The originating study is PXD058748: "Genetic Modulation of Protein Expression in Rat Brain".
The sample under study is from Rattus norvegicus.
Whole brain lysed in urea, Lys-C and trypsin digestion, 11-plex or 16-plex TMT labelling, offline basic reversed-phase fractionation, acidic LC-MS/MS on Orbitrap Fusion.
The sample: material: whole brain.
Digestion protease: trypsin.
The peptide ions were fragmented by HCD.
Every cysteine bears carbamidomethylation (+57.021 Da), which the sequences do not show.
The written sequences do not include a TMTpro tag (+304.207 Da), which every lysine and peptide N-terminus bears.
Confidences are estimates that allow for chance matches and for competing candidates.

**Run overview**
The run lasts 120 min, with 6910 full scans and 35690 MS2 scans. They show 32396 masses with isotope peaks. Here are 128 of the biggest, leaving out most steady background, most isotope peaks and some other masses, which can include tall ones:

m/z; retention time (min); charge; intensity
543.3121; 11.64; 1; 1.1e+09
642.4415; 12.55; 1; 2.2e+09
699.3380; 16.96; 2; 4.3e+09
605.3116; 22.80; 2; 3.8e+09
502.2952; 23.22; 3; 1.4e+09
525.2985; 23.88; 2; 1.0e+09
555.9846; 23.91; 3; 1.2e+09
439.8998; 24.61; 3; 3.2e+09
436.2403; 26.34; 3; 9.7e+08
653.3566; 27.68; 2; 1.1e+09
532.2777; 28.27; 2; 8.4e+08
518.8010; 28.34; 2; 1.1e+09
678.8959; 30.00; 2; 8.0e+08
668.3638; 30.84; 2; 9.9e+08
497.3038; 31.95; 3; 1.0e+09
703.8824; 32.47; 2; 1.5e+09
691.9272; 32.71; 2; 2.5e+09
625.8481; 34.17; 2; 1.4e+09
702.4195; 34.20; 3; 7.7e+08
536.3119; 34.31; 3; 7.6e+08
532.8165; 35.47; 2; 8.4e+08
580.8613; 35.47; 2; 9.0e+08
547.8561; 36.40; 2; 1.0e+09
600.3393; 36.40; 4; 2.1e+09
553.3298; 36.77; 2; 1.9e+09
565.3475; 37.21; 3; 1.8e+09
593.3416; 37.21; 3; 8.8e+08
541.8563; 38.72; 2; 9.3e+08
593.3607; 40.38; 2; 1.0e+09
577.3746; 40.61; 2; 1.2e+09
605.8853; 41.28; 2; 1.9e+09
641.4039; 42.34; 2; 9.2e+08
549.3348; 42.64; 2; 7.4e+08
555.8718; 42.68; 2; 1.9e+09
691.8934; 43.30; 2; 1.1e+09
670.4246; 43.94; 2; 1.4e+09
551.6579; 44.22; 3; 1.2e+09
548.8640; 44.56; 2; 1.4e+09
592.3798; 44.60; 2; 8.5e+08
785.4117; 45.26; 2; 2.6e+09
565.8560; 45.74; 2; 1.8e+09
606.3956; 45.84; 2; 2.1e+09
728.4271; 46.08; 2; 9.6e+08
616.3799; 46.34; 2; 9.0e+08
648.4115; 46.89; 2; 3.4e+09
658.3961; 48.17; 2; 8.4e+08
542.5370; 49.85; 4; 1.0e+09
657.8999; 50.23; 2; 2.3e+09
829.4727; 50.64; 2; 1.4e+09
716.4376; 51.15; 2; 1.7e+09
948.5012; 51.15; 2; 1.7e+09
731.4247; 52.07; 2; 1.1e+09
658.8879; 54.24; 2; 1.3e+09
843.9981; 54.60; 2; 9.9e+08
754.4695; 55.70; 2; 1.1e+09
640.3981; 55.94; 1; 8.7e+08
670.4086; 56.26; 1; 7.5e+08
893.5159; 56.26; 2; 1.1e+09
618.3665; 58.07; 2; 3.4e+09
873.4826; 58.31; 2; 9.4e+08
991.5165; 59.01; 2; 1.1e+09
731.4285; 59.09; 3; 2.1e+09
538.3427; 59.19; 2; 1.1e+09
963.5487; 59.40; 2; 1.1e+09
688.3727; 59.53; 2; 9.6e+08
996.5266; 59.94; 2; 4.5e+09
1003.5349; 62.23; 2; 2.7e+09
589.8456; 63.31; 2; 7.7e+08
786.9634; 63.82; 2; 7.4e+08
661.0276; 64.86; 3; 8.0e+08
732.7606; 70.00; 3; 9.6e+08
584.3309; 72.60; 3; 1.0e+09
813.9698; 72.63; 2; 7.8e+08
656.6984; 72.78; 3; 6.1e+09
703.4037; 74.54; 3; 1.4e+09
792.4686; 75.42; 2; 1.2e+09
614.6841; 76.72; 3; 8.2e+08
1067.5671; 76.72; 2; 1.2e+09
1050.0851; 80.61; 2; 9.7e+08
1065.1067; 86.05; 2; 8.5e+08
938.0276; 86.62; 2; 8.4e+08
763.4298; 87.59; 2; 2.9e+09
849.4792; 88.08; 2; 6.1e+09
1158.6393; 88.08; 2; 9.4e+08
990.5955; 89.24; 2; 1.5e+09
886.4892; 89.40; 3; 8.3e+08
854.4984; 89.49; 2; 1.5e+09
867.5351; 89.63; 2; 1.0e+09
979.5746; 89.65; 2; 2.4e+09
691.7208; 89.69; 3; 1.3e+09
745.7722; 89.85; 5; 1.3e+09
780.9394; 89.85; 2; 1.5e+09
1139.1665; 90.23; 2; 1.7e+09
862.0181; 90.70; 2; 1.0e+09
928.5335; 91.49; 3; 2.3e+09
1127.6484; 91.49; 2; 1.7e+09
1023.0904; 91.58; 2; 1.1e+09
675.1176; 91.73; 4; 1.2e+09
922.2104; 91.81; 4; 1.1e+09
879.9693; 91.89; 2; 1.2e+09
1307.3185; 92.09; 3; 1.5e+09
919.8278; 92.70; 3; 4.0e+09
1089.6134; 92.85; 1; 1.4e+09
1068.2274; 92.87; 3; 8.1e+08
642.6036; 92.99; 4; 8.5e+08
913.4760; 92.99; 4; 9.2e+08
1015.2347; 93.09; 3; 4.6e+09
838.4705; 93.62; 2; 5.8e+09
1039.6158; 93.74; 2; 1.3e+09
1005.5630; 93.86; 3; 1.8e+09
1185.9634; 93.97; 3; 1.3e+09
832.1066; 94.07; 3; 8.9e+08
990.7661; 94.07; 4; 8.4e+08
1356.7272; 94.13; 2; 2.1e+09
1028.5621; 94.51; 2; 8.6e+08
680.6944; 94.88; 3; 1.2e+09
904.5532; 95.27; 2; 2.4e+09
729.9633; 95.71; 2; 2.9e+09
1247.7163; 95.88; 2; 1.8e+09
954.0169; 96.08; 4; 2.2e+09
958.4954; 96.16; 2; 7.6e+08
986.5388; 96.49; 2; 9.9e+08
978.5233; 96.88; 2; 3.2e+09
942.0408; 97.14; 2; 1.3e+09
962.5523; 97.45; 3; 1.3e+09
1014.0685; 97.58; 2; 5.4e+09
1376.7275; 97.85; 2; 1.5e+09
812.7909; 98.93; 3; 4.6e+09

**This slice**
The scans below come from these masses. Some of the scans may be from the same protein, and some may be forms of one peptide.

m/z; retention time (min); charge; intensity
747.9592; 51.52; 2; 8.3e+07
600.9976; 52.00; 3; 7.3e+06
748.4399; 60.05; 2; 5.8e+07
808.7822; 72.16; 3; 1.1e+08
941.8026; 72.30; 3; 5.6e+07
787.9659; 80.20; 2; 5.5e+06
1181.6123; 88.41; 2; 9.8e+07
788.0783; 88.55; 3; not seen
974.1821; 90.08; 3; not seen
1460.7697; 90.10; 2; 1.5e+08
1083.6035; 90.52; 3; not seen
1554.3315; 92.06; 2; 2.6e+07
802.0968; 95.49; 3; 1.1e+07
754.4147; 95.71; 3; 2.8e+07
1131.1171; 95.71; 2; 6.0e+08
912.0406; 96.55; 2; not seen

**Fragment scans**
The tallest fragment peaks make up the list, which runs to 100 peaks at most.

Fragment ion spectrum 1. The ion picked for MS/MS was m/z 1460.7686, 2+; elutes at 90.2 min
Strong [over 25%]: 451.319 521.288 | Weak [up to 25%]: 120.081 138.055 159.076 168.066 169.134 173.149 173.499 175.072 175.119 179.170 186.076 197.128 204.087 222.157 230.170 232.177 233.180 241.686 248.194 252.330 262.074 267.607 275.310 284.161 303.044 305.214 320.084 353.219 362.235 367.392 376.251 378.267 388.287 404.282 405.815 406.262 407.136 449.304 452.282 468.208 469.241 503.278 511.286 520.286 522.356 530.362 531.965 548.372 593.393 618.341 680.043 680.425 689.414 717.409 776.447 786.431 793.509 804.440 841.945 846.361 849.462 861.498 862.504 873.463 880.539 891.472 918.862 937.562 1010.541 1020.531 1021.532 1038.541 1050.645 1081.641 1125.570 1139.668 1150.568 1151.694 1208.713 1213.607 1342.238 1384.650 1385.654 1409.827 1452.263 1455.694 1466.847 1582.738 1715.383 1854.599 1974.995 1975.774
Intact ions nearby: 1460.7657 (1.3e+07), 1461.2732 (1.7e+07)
Match: TDPVSSFSSGDAGSLGTLGSLSAAK - confident
From: G protein-regulated inducer of neurite outgrowth 1 (Gprin1, A0A8I6AJM0)
Fragment matches: y1 451.319; y2 522.356; y3 593.393; y4 680.425; y5 793.509; y6 880.539; y7 937.562; y8 1050.645; y9 1151.694; y10 1208.713; b1 406.262; b2 521.288; b3 618.341; b4 717.409; b5 804.440; b6 891.472; b7 1038.541; b8 1125.570; b11 1384.650; b12 1455.694; b2-H2O 503.278; b5-H2O 786.431; b6-H2O 873.463; b7-H2O 1020.531; a1 378.267; a4 689.414; a5 776.447; a7 1010.541; parent-NH3 2+ 1452.263; internal GT 159.076; internal PV-CO 169.134; internal SS 175.072; internal PV 197.128; internal PVS 284.161; imm. F 120.081; whole tag 305.214; b7-H2O isotope 1021.532; b11 isotope 1385.654

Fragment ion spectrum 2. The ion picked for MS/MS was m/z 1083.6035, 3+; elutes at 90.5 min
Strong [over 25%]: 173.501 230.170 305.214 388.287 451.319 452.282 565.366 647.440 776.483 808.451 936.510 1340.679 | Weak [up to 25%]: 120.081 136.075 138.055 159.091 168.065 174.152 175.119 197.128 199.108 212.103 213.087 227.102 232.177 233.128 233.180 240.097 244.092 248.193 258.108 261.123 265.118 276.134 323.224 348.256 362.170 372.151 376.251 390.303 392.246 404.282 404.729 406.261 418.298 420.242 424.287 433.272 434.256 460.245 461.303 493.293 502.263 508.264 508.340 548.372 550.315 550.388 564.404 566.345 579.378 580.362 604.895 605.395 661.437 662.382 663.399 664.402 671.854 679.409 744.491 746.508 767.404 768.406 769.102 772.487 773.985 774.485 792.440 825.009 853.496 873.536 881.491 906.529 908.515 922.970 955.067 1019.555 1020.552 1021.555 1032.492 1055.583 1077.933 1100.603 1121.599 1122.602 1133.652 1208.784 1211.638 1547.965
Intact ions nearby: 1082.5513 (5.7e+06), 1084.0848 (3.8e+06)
Match: FLNEQFQEPYTPELKPVEK - confident
From: Activating signal cointegrator 1 complex subunit 3 (Ascc3, F1LPQ2)
Fragment matches: y1 451.319; y2 580.362; y4 776.483; y5 1208.784; y5 2+ 604.895; y6 2+ 661.437; y8 1547.965; y8 2+ 774.485; y9 2+ 825.009; y11 2+ 955.067; b1 452.282; b2 565.366; b3 679.409; b4 808.451; b5 936.510; b7 1211.638; b8 1340.679; b3-NH3 662.382; a1 424.287; a5 908.515; parent-NH3 3+ 1077.933; internal PYT 362.170; internal NEQ 372.151; internal PELK 772.487; imm. F 120.081; imm. Y 136.075; whole tag 305.214; y5 2+ isotope 605.395

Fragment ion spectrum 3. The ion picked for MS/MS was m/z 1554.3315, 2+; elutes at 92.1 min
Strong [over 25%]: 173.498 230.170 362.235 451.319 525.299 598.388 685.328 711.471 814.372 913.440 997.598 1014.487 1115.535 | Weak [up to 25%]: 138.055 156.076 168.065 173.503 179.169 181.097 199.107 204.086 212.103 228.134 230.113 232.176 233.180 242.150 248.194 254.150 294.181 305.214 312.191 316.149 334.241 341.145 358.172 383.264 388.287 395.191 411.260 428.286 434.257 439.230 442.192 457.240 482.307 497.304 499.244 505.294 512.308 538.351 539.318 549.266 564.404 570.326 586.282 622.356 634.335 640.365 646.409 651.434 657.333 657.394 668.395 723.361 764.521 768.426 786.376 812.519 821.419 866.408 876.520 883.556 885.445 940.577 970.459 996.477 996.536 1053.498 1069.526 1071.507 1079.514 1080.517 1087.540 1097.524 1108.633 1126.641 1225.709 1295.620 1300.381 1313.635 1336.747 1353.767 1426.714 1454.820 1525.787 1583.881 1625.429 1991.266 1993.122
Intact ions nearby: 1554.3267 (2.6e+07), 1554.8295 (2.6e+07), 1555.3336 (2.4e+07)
Match: GYCEVTTPTLVQTQVEGGATLFK - confident
From: Asparagine--tRNA ligase, cytoplasmic (Nars1, F1LPV0)
Fragment matches: y1 451.319; y2 598.388; y3 711.471; y4 812.519; y5 883.556; y6 940.577; y7 997.598; y8 1126.641; y9 1225.709; y10 1353.767; y11 1454.820; y16 1993.122; b1 362.235; b2 525.299; b3 685.328; b4 814.372; b5 913.440; b6 1014.487; b7 1115.535; b9 1313.635; b10 1426.714; b11 1525.787; y8-H2O 1108.633; y10-NH3 1336.747; b6-H2O 996.477; b7-H2O 1097.524; b9-H2O 1295.620; a1 334.241; a2 497.304; a3 657.333; a4 786.376; a5 885.445; a7 1087.540; internal TP-H2O 181.097; internal TP 199.107; internal QT-H2O 212.103; internal VQ 228.134; internal QT 230.113; internal PTL-H2O 294.181; internal PTL 312.191; internal QTQ 358.172; internal PTLV 411.260; internal VQTQ 457.240; internal PTLVQ 539.318; internal PTLVQT 640.365; whole tag 305.214

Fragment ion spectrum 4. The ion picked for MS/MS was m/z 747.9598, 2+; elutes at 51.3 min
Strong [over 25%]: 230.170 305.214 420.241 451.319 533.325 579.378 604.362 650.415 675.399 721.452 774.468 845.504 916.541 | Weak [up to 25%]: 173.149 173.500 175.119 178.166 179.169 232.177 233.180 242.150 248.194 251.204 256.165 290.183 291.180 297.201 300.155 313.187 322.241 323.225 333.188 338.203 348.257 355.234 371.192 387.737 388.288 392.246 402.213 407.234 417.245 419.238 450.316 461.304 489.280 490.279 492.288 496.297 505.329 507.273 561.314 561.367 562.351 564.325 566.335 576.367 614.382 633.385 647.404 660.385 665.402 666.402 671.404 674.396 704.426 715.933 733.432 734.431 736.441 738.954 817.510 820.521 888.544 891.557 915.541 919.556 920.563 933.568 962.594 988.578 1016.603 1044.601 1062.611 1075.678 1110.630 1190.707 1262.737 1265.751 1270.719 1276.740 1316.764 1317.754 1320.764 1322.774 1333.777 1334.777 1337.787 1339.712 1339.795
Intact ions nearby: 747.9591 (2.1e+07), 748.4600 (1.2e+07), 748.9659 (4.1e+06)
Match: DLAAVAAQK - confident
From: G protein-regulated inducer of neurite outgrowth 1 (Gprin1, A0A8I6AJM0)
Fragment matches: y1 451.319; y2 579.378; y3 650.415; y4 721.452; y5 820.521; y6 891.557; y7 962.594; y8 1075.678; b1 420.241; b2 533.325; b3 604.362; b4 675.399; b5 774.468; b6 845.504; b7 916.541; b8 1044.601; y2-H2O 561.367; y2-NH3 562.351; y3-NH3 633.385; y4-NH3 704.426; a1 392.246; a2 505.329; a3 576.367; a4 647.404; a6 817.510; a7 888.544; a8 1016.603; parent-H2O 2+ 738.954; internal AAV 242.150; internal LAA 256.165; internal AAVA 313.187; internal LAAV 355.234; whole tag 305.214

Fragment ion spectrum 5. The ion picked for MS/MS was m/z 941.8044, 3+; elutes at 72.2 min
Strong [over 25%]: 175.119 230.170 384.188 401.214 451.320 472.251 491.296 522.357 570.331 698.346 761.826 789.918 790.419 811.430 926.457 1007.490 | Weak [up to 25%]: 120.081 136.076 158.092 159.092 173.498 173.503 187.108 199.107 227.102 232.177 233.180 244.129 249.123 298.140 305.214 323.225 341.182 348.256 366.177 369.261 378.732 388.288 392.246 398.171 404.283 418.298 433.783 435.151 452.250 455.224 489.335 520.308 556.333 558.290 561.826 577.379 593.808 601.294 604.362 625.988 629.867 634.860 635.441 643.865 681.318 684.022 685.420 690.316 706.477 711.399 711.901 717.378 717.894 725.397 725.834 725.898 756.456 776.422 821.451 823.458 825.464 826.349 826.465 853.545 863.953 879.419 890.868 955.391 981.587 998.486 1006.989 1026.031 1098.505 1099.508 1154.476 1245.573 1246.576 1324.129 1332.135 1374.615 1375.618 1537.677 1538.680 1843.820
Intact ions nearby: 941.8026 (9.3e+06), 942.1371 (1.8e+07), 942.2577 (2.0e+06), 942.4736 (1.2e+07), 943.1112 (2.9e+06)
Match: KEDGTFYEFGDDIPEAPER - confident
From: Asparagine--tRNA ligase, cytoplasmic (Nars1, F1LPV0)
Fragment matches: y1 175.119; y3 401.214; y4 472.251; y5 601.294; y6 698.346; y7 811.430; y8 926.457; y10 1098.505; y11 1245.573; y12 1374.615; y13 1537.677; b1 2+ 369.261; b2 2+ 433.783; b3 981.587; b3 2+ 491.296; b5 2+ 570.331; b6 2+ 643.865; b7 2+ 725.397; b8 2+ 789.918; b12 2+ 1006.989; y1-NH3 158.092; y3-NH3 384.188; y4-NH3 455.224; y6-NH3 681.318; b6-H2O 2+ 634.860; internal PE-CO 199.107; internal PE 227.102; internal TF 249.123; internal PEA 298.140; internal FGDD 435.151; imm. F 120.081; imm. Y 136.076; whole tag 305.214; b7 2+ isotope 725.898; b8 2+ isotope 790.419; y10 isotope 1099.508; y11 isotope 1246.576; y13 isotope 1538.680

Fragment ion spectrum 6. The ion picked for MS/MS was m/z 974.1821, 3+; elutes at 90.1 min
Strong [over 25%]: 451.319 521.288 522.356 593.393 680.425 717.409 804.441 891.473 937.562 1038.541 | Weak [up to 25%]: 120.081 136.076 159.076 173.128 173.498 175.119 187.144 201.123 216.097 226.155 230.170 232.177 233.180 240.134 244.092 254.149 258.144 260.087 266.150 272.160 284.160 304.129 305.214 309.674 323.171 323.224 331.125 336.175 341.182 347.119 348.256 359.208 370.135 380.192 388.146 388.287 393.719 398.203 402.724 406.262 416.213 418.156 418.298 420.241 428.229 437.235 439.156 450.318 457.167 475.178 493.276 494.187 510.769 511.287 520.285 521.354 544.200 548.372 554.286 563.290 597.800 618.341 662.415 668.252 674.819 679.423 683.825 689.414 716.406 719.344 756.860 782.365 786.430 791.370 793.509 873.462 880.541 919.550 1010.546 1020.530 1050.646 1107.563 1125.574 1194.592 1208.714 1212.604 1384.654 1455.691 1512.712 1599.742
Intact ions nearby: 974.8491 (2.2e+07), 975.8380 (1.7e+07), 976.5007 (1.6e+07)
Same neutral mass as scan 1, at another charge and at about the same time. Recurring here: that scan's y2, y3, y4, y5, y6, y7, y8 and y10.
Match: TDPVSSFSSGDAGSLGTLGSLSAAK - confident
From: G protein-regulated inducer of neurite outgrowth 1 (Gprin1, A0A8I6AJM0)
Fragment matches: y1 451.319; y2 522.356; y3 593.393; y4 680.425; y5 793.509; y6 880.541; y7 937.562; y8 1050.646; y10 1208.714; b1 406.262; b2 521.288; b3 618.341; b4 717.409; b5 804.441; b6 891.473; b7 1038.541; b8 1125.574; b9 1212.604; b11 1384.654; b12 1455.691; b13 1512.712; b14 1599.742; y4-H2O 662.415; y7-H2O 919.550; b5-H2O 786.430; b6-H2O 873.462; b7-H2O 1020.530; b8-H2O 1107.563; b9-H2O 1194.592; a4 689.414; a7 1010.546; internal GT 159.076; internal SL-CO 173.128; internal SL 201.123; internal AGS 216.097; internal GSL-H2O 240.134; internal GDA 244.092; internal LGT-H2O 254.149; internal GSL 258.144; internal SGD 260.087; internal PVS-H2O 266.150; internal LGT 272.160; internal PVS 284.160; internal SGDA 331.125; internal SSGD 347.119; imm. F 120.081; whole tag 305.214

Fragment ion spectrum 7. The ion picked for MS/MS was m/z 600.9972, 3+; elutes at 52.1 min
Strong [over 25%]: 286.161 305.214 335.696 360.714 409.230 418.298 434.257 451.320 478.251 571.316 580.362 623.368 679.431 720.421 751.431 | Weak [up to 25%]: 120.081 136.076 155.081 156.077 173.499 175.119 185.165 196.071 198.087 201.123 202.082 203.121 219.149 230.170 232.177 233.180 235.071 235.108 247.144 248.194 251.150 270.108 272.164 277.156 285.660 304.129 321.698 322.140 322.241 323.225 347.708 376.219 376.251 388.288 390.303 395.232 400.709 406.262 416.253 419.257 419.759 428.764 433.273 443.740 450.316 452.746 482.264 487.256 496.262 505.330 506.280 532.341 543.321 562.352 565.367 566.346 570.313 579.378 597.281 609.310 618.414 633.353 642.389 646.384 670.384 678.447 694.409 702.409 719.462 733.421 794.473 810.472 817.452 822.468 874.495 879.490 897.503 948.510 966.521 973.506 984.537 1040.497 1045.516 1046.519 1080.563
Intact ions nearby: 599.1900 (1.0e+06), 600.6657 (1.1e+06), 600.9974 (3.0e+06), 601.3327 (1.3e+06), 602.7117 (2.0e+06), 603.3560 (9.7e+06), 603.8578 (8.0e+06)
Match: EHVFSSMVEK - confident
From: Activating signal cointegrator 1 complex subunit 3 (Ascc3, F1LPQ2)
Fragment matches: y1 451.320; y2 580.362; y3 679.431; y4 810.472; y5 897.503; y6 984.537; b1 434.257; b2 571.316; b2 2+ 286.161; b3 670.384; b3 2+ 335.696; b4 817.452; b4 2+ 409.230; b5 2+ 452.746; b6 2+ 496.262; y2-H2O 562.352; y5-H2O 879.490; y6-H2O 966.521; b2-H2O 2+ 277.156; b5-H2O 2+ 443.740; b6-H2O 973.506; b6-H2O 2+ 487.256; a1 406.262; a2 543.321; a3 642.389; internal VF-CO 219.149; internal FS 235.108; internal VF 247.144; internal FSS-H2O 304.129; internal FSS 322.140; imm. F 120.081; whole tag 305.214

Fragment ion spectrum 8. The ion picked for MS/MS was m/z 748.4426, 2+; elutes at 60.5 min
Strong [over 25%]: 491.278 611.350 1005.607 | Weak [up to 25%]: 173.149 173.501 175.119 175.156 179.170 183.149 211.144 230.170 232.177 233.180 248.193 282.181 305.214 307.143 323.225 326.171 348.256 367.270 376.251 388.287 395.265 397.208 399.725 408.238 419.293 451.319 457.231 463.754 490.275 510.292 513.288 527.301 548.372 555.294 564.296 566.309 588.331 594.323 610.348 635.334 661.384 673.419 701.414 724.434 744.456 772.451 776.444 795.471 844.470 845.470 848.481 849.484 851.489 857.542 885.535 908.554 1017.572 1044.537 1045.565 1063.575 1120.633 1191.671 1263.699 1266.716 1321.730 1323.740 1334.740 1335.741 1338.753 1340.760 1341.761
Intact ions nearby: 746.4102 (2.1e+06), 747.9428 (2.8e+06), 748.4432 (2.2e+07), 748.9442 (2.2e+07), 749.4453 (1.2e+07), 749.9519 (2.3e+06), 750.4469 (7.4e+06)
Match: ADPLALCK - confident
From: G protein-regulated inducer of neurite outgrowth 1 (Gprin1, A0A8I6AJM0)
Fragment matches: y1 451.319; y2 611.350; y3 724.434; y4 795.471; y5 908.554; y6 1005.607; y7 1120.633; b1 376.251; b2 491.278; b3 588.331; b4 701.414; b5 772.451; b6 885.535; b7 1045.565; y2-NH3 594.323; a1 348.256; a4 673.419; a5 744.456; a6 857.542; a7 1017.572; internal PL-CO 183.149; internal PL 211.144; internal PLA 282.181; internal DPL 326.171; internal PLAL 395.265; internal DPLA 397.208; internal PLALC 555.294; whole tag 305.214

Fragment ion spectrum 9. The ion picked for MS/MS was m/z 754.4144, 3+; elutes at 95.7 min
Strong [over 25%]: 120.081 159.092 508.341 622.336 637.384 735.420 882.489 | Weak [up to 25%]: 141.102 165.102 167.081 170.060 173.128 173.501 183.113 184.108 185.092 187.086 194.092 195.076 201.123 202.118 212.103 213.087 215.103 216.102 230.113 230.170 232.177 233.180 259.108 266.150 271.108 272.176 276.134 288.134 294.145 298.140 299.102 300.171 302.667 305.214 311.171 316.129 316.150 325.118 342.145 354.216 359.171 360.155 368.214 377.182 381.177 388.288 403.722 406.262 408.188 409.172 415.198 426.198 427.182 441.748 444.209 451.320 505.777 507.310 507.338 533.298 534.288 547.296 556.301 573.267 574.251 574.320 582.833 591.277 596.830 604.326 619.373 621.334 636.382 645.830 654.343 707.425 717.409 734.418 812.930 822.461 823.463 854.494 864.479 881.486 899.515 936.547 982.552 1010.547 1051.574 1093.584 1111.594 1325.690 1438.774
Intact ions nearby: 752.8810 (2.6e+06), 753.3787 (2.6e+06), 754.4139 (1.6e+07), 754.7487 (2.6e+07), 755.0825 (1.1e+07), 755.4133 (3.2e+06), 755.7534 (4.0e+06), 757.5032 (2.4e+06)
Match: TTDIFQTVDLWEGK - confident
From: Transgelin-2 (Tagln2, Q5XFX0) (or a close relative)
Fragment matches: y1 451.320; y2 508.341; y3 637.384; y4 823.463; y5 936.547; y6 1051.574; b1 406.262; b2 507.310; b3 622.336; b4 735.420; b5 882.489; b6 1010.547; b7 1111.594; b9 1325.690; b10 1438.774; y3-H2O 619.373; y4-NH3 2+ 403.722; b3-H2O 604.326; b4-H2O 717.409; b5-H2O 864.479; b7-H2O 1093.584; a4 707.425; a5 854.494; a6 982.552; internal TV-CO 173.128; internal TV-H2O 183.113; internal TV 201.123; internal QT-CO 202.118; internal QT-H2O 212.103; internal VD 215.103; internal QT 230.113; internal LW-CO 272.176; internal FQ 276.134; internal WE-CO 288.134; internal TVD-H2O 298.140; internal LW 300.171; internal WE 316.129; internal TVD 316.150; internal FQT-H2O 359.171; internal FQT 377.182; internal DLW 415.198; internal QTVD 444.209; imm. F 120.081; imm. W 159.092; whole tag 305.214

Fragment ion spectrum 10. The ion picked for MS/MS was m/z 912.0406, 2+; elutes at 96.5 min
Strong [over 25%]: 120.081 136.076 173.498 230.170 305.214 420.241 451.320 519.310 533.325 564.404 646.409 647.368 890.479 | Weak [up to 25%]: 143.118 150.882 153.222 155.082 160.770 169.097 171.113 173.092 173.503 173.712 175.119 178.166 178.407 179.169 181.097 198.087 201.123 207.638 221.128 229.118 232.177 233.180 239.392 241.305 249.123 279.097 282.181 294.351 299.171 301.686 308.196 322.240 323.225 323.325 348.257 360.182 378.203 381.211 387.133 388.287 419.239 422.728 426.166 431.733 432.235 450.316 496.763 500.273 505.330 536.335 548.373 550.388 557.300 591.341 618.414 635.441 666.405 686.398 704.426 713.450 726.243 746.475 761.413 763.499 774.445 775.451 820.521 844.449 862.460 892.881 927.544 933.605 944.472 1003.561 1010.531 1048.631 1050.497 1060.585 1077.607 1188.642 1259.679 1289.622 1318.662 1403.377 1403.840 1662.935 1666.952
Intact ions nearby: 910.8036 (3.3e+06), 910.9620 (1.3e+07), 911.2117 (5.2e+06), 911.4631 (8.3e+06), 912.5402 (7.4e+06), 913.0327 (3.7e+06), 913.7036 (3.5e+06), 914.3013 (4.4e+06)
Match: DLLEDLGQALK - confident
From: Cystathionine gamma-lyase (Cth, P18757)
Fragment matches: y1 451.320; y2 564.404; y3 635.441; y4 763.499; y5 820.521; y6 933.605; y7 1048.631; y10 1403.840; b1 420.241; b2 533.325; b3 646.409; b4 775.451; b5 890.479; b6 1003.561; b7 1060.585; b8 1188.642; b9 1259.679; y4-NH3 746.475; a2 505.330; a3 618.414; internal LG-CO 143.118; internal LG 171.113; internal DL-CO 201.123; internal DL 229.118; internal LGQ 299.171; whole tag 305.214

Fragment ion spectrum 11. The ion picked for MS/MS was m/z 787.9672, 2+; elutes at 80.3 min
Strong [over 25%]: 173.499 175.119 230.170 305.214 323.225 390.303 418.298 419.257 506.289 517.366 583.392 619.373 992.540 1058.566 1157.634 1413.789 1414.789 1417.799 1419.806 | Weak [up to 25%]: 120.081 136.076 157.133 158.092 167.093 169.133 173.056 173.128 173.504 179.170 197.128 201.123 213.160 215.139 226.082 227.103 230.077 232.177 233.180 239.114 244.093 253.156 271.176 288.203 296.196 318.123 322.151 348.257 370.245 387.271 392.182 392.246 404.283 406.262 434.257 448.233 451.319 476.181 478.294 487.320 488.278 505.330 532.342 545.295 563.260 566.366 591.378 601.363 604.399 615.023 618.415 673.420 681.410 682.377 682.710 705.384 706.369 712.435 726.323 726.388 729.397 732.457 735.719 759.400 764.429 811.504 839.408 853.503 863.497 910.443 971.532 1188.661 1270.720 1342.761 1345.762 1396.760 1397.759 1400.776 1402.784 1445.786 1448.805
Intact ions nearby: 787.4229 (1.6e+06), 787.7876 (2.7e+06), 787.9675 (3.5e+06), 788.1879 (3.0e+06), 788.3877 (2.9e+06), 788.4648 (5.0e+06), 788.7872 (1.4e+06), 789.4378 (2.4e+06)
Match: LVSCVEPVVLR - confident
From: Protein phosphatase 6, regulatory subunit 2 (Ppp6r2, A0A0G2JV49)
Fragment matches: y1 175.119; y2 288.203; y3 387.271; y5 583.392; y6 712.435; y7 811.504; y8 971.532; y9 1058.566; y10 1157.634; b1 418.298; b2 517.366; b3 604.399; b4 764.429; b5 863.497; b6 992.540; b8 1188.661; y1-NH3 158.092; y2-NH3 271.176; y3-NH3 370.245; y5-NH3 566.366; a1 390.303; internal PVV 296.196; internal SCVE 476.181; whole tag 305.214

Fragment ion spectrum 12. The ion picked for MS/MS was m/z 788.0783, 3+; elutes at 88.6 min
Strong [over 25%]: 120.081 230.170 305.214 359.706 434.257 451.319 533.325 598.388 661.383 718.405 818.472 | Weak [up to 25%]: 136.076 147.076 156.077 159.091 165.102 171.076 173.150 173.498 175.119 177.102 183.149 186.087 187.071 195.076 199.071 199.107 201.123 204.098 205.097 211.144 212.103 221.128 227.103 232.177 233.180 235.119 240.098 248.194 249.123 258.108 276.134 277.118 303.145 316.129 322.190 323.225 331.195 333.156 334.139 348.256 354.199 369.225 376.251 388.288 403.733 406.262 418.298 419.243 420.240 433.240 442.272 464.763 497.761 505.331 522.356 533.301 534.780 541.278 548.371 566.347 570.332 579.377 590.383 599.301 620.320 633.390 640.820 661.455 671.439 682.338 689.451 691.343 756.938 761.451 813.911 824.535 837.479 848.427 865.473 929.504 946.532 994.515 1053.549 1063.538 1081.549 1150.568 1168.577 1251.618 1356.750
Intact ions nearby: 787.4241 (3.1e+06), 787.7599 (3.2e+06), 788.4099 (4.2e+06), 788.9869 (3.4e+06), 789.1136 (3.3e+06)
Match: EVQGFESSTFQGYFK - confident
From: Gelsolin (Gsn, Q68FP1)
Fragment matches: y1 451.319; y2 598.388; y3 761.451; y4 818.472; y5 946.532; b1 434.257; b2 533.325; b3 661.383; b4 718.405; b5 865.473; b6 994.515; b7 1081.549; b8 1168.577; y5-NH3 929.504; y11-H2O 2+ 813.911; b7-H2O 1063.538; b8-H2O 1150.568; b9-H2O 1251.618; a1 406.262; a2 505.331; a3 633.390; a5 837.479; a7 1053.549; internal GF-CO 177.102; internal QG 186.087; internal GF 205.097; internal TF-CO 221.128; internal TF 249.123; internal FQ 276.134; internal FE 277.118; internal GFE-H2O 316.129; internal QGF 333.156; internal GFE 334.139; imm. F 120.081; imm. Y 136.076; whole tag 305.214

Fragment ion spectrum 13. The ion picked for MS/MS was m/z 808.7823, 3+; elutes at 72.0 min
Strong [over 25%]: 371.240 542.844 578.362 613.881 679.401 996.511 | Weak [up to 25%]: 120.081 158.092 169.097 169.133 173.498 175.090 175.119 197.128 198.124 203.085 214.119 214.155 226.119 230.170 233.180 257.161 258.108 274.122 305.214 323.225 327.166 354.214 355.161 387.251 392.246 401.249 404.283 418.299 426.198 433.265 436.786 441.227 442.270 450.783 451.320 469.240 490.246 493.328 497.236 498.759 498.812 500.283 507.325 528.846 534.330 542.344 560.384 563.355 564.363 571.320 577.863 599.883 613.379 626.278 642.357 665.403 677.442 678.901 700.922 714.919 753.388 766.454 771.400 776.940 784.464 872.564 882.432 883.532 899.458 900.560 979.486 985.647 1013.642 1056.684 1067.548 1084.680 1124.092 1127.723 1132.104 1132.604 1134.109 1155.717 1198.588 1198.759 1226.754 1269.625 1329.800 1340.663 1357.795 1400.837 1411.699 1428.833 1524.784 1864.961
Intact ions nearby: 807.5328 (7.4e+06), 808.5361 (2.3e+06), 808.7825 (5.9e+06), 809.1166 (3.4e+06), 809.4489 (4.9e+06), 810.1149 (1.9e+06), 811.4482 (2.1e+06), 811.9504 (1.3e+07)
Match: VRPGSVLAAAMAPQEAAEPVR - confident
From: G protein-regulated inducer of neurite outgrowth 1 (Gprin1, A0A8I6AJM0)
Fragment matches: y1 175.119; y3 371.240; y4 500.283; y5 571.320; y6 642.357; y7 771.400; y8 899.458; y9 996.511; y9 2+ 498.759; y10 1067.548; y11 1198.588; y12 1269.625; y13 1340.663; y14 1411.699; y15 1524.784; y19 1864.961; b1 404.283; b2 560.384; b5 2+ 401.249; b6 900.560; b6 2+ 450.783; b7 1013.642; b7 2+ 507.325; b8 1084.680; b8 2+ 542.844; b9 1155.717; b9 2+ 578.362; b10 1226.754; b10 2+ 613.881; b11 1357.795; b11 2+ 679.401; b12 1428.833; b12 2+ 714.919; y1-NH3 158.092; y2-NH3 257.161; y3-NH3 354.214; y7-H2O 753.388; y8-NH3 882.432; y8-H2O 2+ 441.227; y9-NH3 979.486; y9-NH3 2+ 490.246; b5-NH3 784.464; b5-H2O 2+ 392.246; b6-NH3 883.532; b6-NH3 2+ 442.270; b7-NH3 2+ 498.812; b8-NH3 2+ 534.330; a6 872.564; a7 985.647; a8 1056.684; a9 1127.723; a10 1198.759; a11 1329.800; a12 1400.837; internal AP 169.097; internal PV-CO 169.133; internal AM-CO 175.090; internal PV 197.128; internal PQ-CO 198.124; internal AM 203.085; internal AAA 214.119; internal PQ 226.119; internal QE 258.108; internal AAM 274.122; internal PQE 355.161; internal APQE 426.198; internal PQEAA 497.236; internal PQEAAE 626.278; whole tag 305.214

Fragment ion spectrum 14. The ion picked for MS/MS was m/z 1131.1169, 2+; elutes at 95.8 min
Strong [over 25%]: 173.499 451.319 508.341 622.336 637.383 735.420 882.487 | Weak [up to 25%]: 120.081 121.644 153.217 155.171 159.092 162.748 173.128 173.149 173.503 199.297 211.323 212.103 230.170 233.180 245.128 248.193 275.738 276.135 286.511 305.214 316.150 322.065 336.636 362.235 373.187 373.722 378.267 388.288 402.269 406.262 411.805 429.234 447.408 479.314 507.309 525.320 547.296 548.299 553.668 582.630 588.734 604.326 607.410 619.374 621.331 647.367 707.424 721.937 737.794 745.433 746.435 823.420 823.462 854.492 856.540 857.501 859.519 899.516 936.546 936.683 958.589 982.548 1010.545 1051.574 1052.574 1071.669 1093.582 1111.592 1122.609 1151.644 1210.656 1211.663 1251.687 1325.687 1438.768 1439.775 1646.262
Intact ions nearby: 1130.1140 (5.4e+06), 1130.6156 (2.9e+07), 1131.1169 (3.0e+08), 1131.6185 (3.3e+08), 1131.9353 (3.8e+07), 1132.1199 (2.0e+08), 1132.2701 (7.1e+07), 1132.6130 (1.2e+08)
Same neutral mass as scan 9, at another charge and at about the same time. Recurring here: scan 9's b9, b10, y1, y2, y3, y4, y5 and y6.
Match: TTDIFQTVDLWEGK - confident
From: Transgelin-2 (Tagln2, Q5XFX0) (or a close relative)
Fragment matches: y1 451.319; y2 508.341; y3 637.383; y4 823.462; y5 936.546; y6 1051.574; y8 1251.687; b1 406.262; b2 507.309; b3 622.336; b4 735.420; b5 882.487; b6 1010.545; b7 1111.592; b8 1210.656; b9 1325.687; b10 1438.768; y3-H2O 619.374; b3-H2O 604.326; b7-H2O 1093.582; a1 378.267; a2 479.314; a4 707.424; a5 854.492; a6 982.548; parent-NH3 2+ 1122.609; internal FQ 276.135; internal TVD 316.150; internal TVDL 429.234; imm. F 120.081; imm. W 159.092; whole tag 305.214; b8 isotope 1211.663

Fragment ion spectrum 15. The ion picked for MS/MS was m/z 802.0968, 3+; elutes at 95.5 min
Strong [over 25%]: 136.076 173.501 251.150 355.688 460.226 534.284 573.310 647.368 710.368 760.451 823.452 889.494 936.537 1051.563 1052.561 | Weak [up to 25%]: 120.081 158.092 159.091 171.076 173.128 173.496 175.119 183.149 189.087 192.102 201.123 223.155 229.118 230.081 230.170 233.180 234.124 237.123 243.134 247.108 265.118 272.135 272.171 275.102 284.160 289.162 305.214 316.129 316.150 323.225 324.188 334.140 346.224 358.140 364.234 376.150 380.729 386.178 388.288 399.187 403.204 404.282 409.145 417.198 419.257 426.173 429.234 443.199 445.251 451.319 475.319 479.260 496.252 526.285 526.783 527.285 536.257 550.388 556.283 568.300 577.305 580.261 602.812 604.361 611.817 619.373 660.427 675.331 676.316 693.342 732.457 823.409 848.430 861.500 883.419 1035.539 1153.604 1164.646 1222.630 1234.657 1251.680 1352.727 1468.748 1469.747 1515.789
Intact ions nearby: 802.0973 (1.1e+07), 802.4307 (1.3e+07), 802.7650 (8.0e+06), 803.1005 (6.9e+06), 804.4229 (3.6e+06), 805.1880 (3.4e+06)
Match: NDLLEYTSLDLLHLGNNR - confident
From: SLIT and NTRK-like family, member 2 (Slitrk2, D3ZK41)
Fragment matches: y1 175.119; y2 289.162; y3 403.204; y4 460.226; y5 573.310; y6 710.368; y6 2+ 355.688; y7 823.452; y8 936.537; y9 1051.563; y9 2+ 526.285; y10 1164.646; y11 1251.680; y12 1352.727; y13 1515.789; b1 419.257; b2 534.284; b3 647.368; b4 760.451; b5 889.494; b6 1052.561; b7 1153.604; b10 1468.748; y1-NH3 158.092; y2-NH3 272.135; y3-NH3 386.178; y4-NH3 443.199; y5-NH3 556.283; y6-NH3 693.342; y11-NH3 1234.657; b6-NH3 1035.539; b8-H2O 1222.630; a3 619.373; a4 732.457; a5 861.500; internal TS-H2O 171.076; internal SL-CO 173.128; internal TS 189.087; internal SL 201.123; internal LH-CO 223.155; internal DL 229.118; internal YT-CO 237.123; internal LE 243.134; internal YT-H2O 247.108; internal LH 251.150; internal YT 265.118; internal SLD 316.150; internal LLH 364.234; internal TSLD 417.198; internal SLDL 429.234; internal DLLH 479.260; imm. Y 136.076; whole tag 305.214; y9 2+ isotope 526.783; y9 2+ 2nd isotope 527.285; b10 isotope 1469.747

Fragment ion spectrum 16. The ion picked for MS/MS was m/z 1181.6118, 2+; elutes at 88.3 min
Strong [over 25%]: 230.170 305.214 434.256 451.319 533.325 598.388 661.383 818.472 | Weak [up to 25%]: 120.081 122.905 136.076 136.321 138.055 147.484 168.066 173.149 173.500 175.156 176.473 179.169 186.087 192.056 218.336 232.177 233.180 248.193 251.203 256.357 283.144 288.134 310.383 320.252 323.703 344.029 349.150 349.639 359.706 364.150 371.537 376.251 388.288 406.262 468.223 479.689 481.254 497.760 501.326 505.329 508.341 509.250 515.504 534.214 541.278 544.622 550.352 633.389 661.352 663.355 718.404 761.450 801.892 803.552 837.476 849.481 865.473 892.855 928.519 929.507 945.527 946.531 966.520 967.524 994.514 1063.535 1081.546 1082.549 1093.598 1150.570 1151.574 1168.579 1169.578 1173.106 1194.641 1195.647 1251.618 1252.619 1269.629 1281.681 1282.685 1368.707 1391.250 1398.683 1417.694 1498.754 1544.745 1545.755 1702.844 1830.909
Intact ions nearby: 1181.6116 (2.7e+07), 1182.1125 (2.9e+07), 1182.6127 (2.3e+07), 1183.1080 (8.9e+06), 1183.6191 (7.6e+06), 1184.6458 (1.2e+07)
The same neutral mass as scan 12, in a different charge state and at about the same time. The peaks in common include that scan's b6, b7, b8, y1, y2, y3, y4 and y5.
Match: EVQGFESSTFQGYFK - confident
From: Gelsolin (Gsn, Q68FP1)
Fragment matches: y1 451.319; y2 598.388; y3 761.450; y4 818.472; y5 946.531; y6 1093.598; y7 1194.641; y8 1281.681; y9 1368.707; b1 434.256; b2 533.325; b3 661.383; b4 718.404; b5 865.473; b6 994.514; b7 1081.546; b8 1168.579; b9 1269.629; b11 1544.745; y5-NH3 929.507; b7-H2O 1063.535; b8-H2O 1150.570; b9-H2O 1251.618; b10-H2O 1398.683; a1 406.262; a2 505.329; a3 633.389; a5 837.476; a6 966.520; parent-NH3 2+ 1173.106; internal QG 186.087; internal QGY 349.150; internal FES 364.150; imm. F 120.081; imm. Y 136.076; whole tag 305.214; a6 isotope 967.524; b8 isotope 1169.578; y7 isotope 1195.647; b9-H2O isotope 1252.619; y8 isotope 1282.685; b11 isotope 1545.755

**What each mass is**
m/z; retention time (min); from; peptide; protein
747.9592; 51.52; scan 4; DLAAVAAQK; Gprin1
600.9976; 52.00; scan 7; EHVFSSMVEK; Ascc3
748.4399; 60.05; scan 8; ADPLALCK; Gprin1
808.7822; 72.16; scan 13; VRPGSVLAAAMAPQEAAEPVR; Gprin1
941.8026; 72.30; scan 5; KEDGTFYEFGDDIPEAPER; Nars1
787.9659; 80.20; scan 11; LVSCVEPVVLR; Ppp6r2
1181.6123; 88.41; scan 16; EVQGFESSTFQGYFK; Gsn
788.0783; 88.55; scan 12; EVQGFESSTFQGYFK; Gsn
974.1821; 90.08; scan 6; TDPVSSFSSGDAGSLGTLGSLSAAK; Gprin1
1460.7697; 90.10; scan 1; TDPVSSFSSGDAGSLGTLGSLSAAK; Gprin1
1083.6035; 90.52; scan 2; FLNEQFQEPYTPELKPVEK; Ascc3
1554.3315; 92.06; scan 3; GYCEVTTPTLVQTQVEGGATLFK; Nars1
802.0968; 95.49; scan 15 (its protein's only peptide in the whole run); NDLLEYTSLDLLHLGNNR; Slitrk2 (rests on one peptide)
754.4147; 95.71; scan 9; TTDIFQTVDLWEGK; Tagln2 (or a close relative)
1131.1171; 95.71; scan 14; TTDIFQTVDLWEGK; Tagln2 (or a close relative)
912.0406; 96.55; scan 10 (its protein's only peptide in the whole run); DLLEDLGQALK; Cth (rests on one peptide)

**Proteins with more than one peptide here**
- Scans 1, 4, 6, 8 and 13: 4 peptides of G protein-regulated inducer of neurite outgrowth 1 (Gprin1, A0A8I6AJM0). These scans cover residues 413-437, 462-469, 666-674 and 797-817 of its 914 residues.
- Scans 2 and 7: 2 peptides of Activating signal cointegrator 1 complex subunit 3 (Ascc3, F1LPQ2). These scans cover residues 199-217 and 2007-2016 of its 2197 residues.
- Scans 3 and 5: 2 peptides of Asparagine--tRNA ligase, cytoplasmic (Nars1, F1LPV0). These scans cover residues 275-297 and 418-436 of its 559 residues.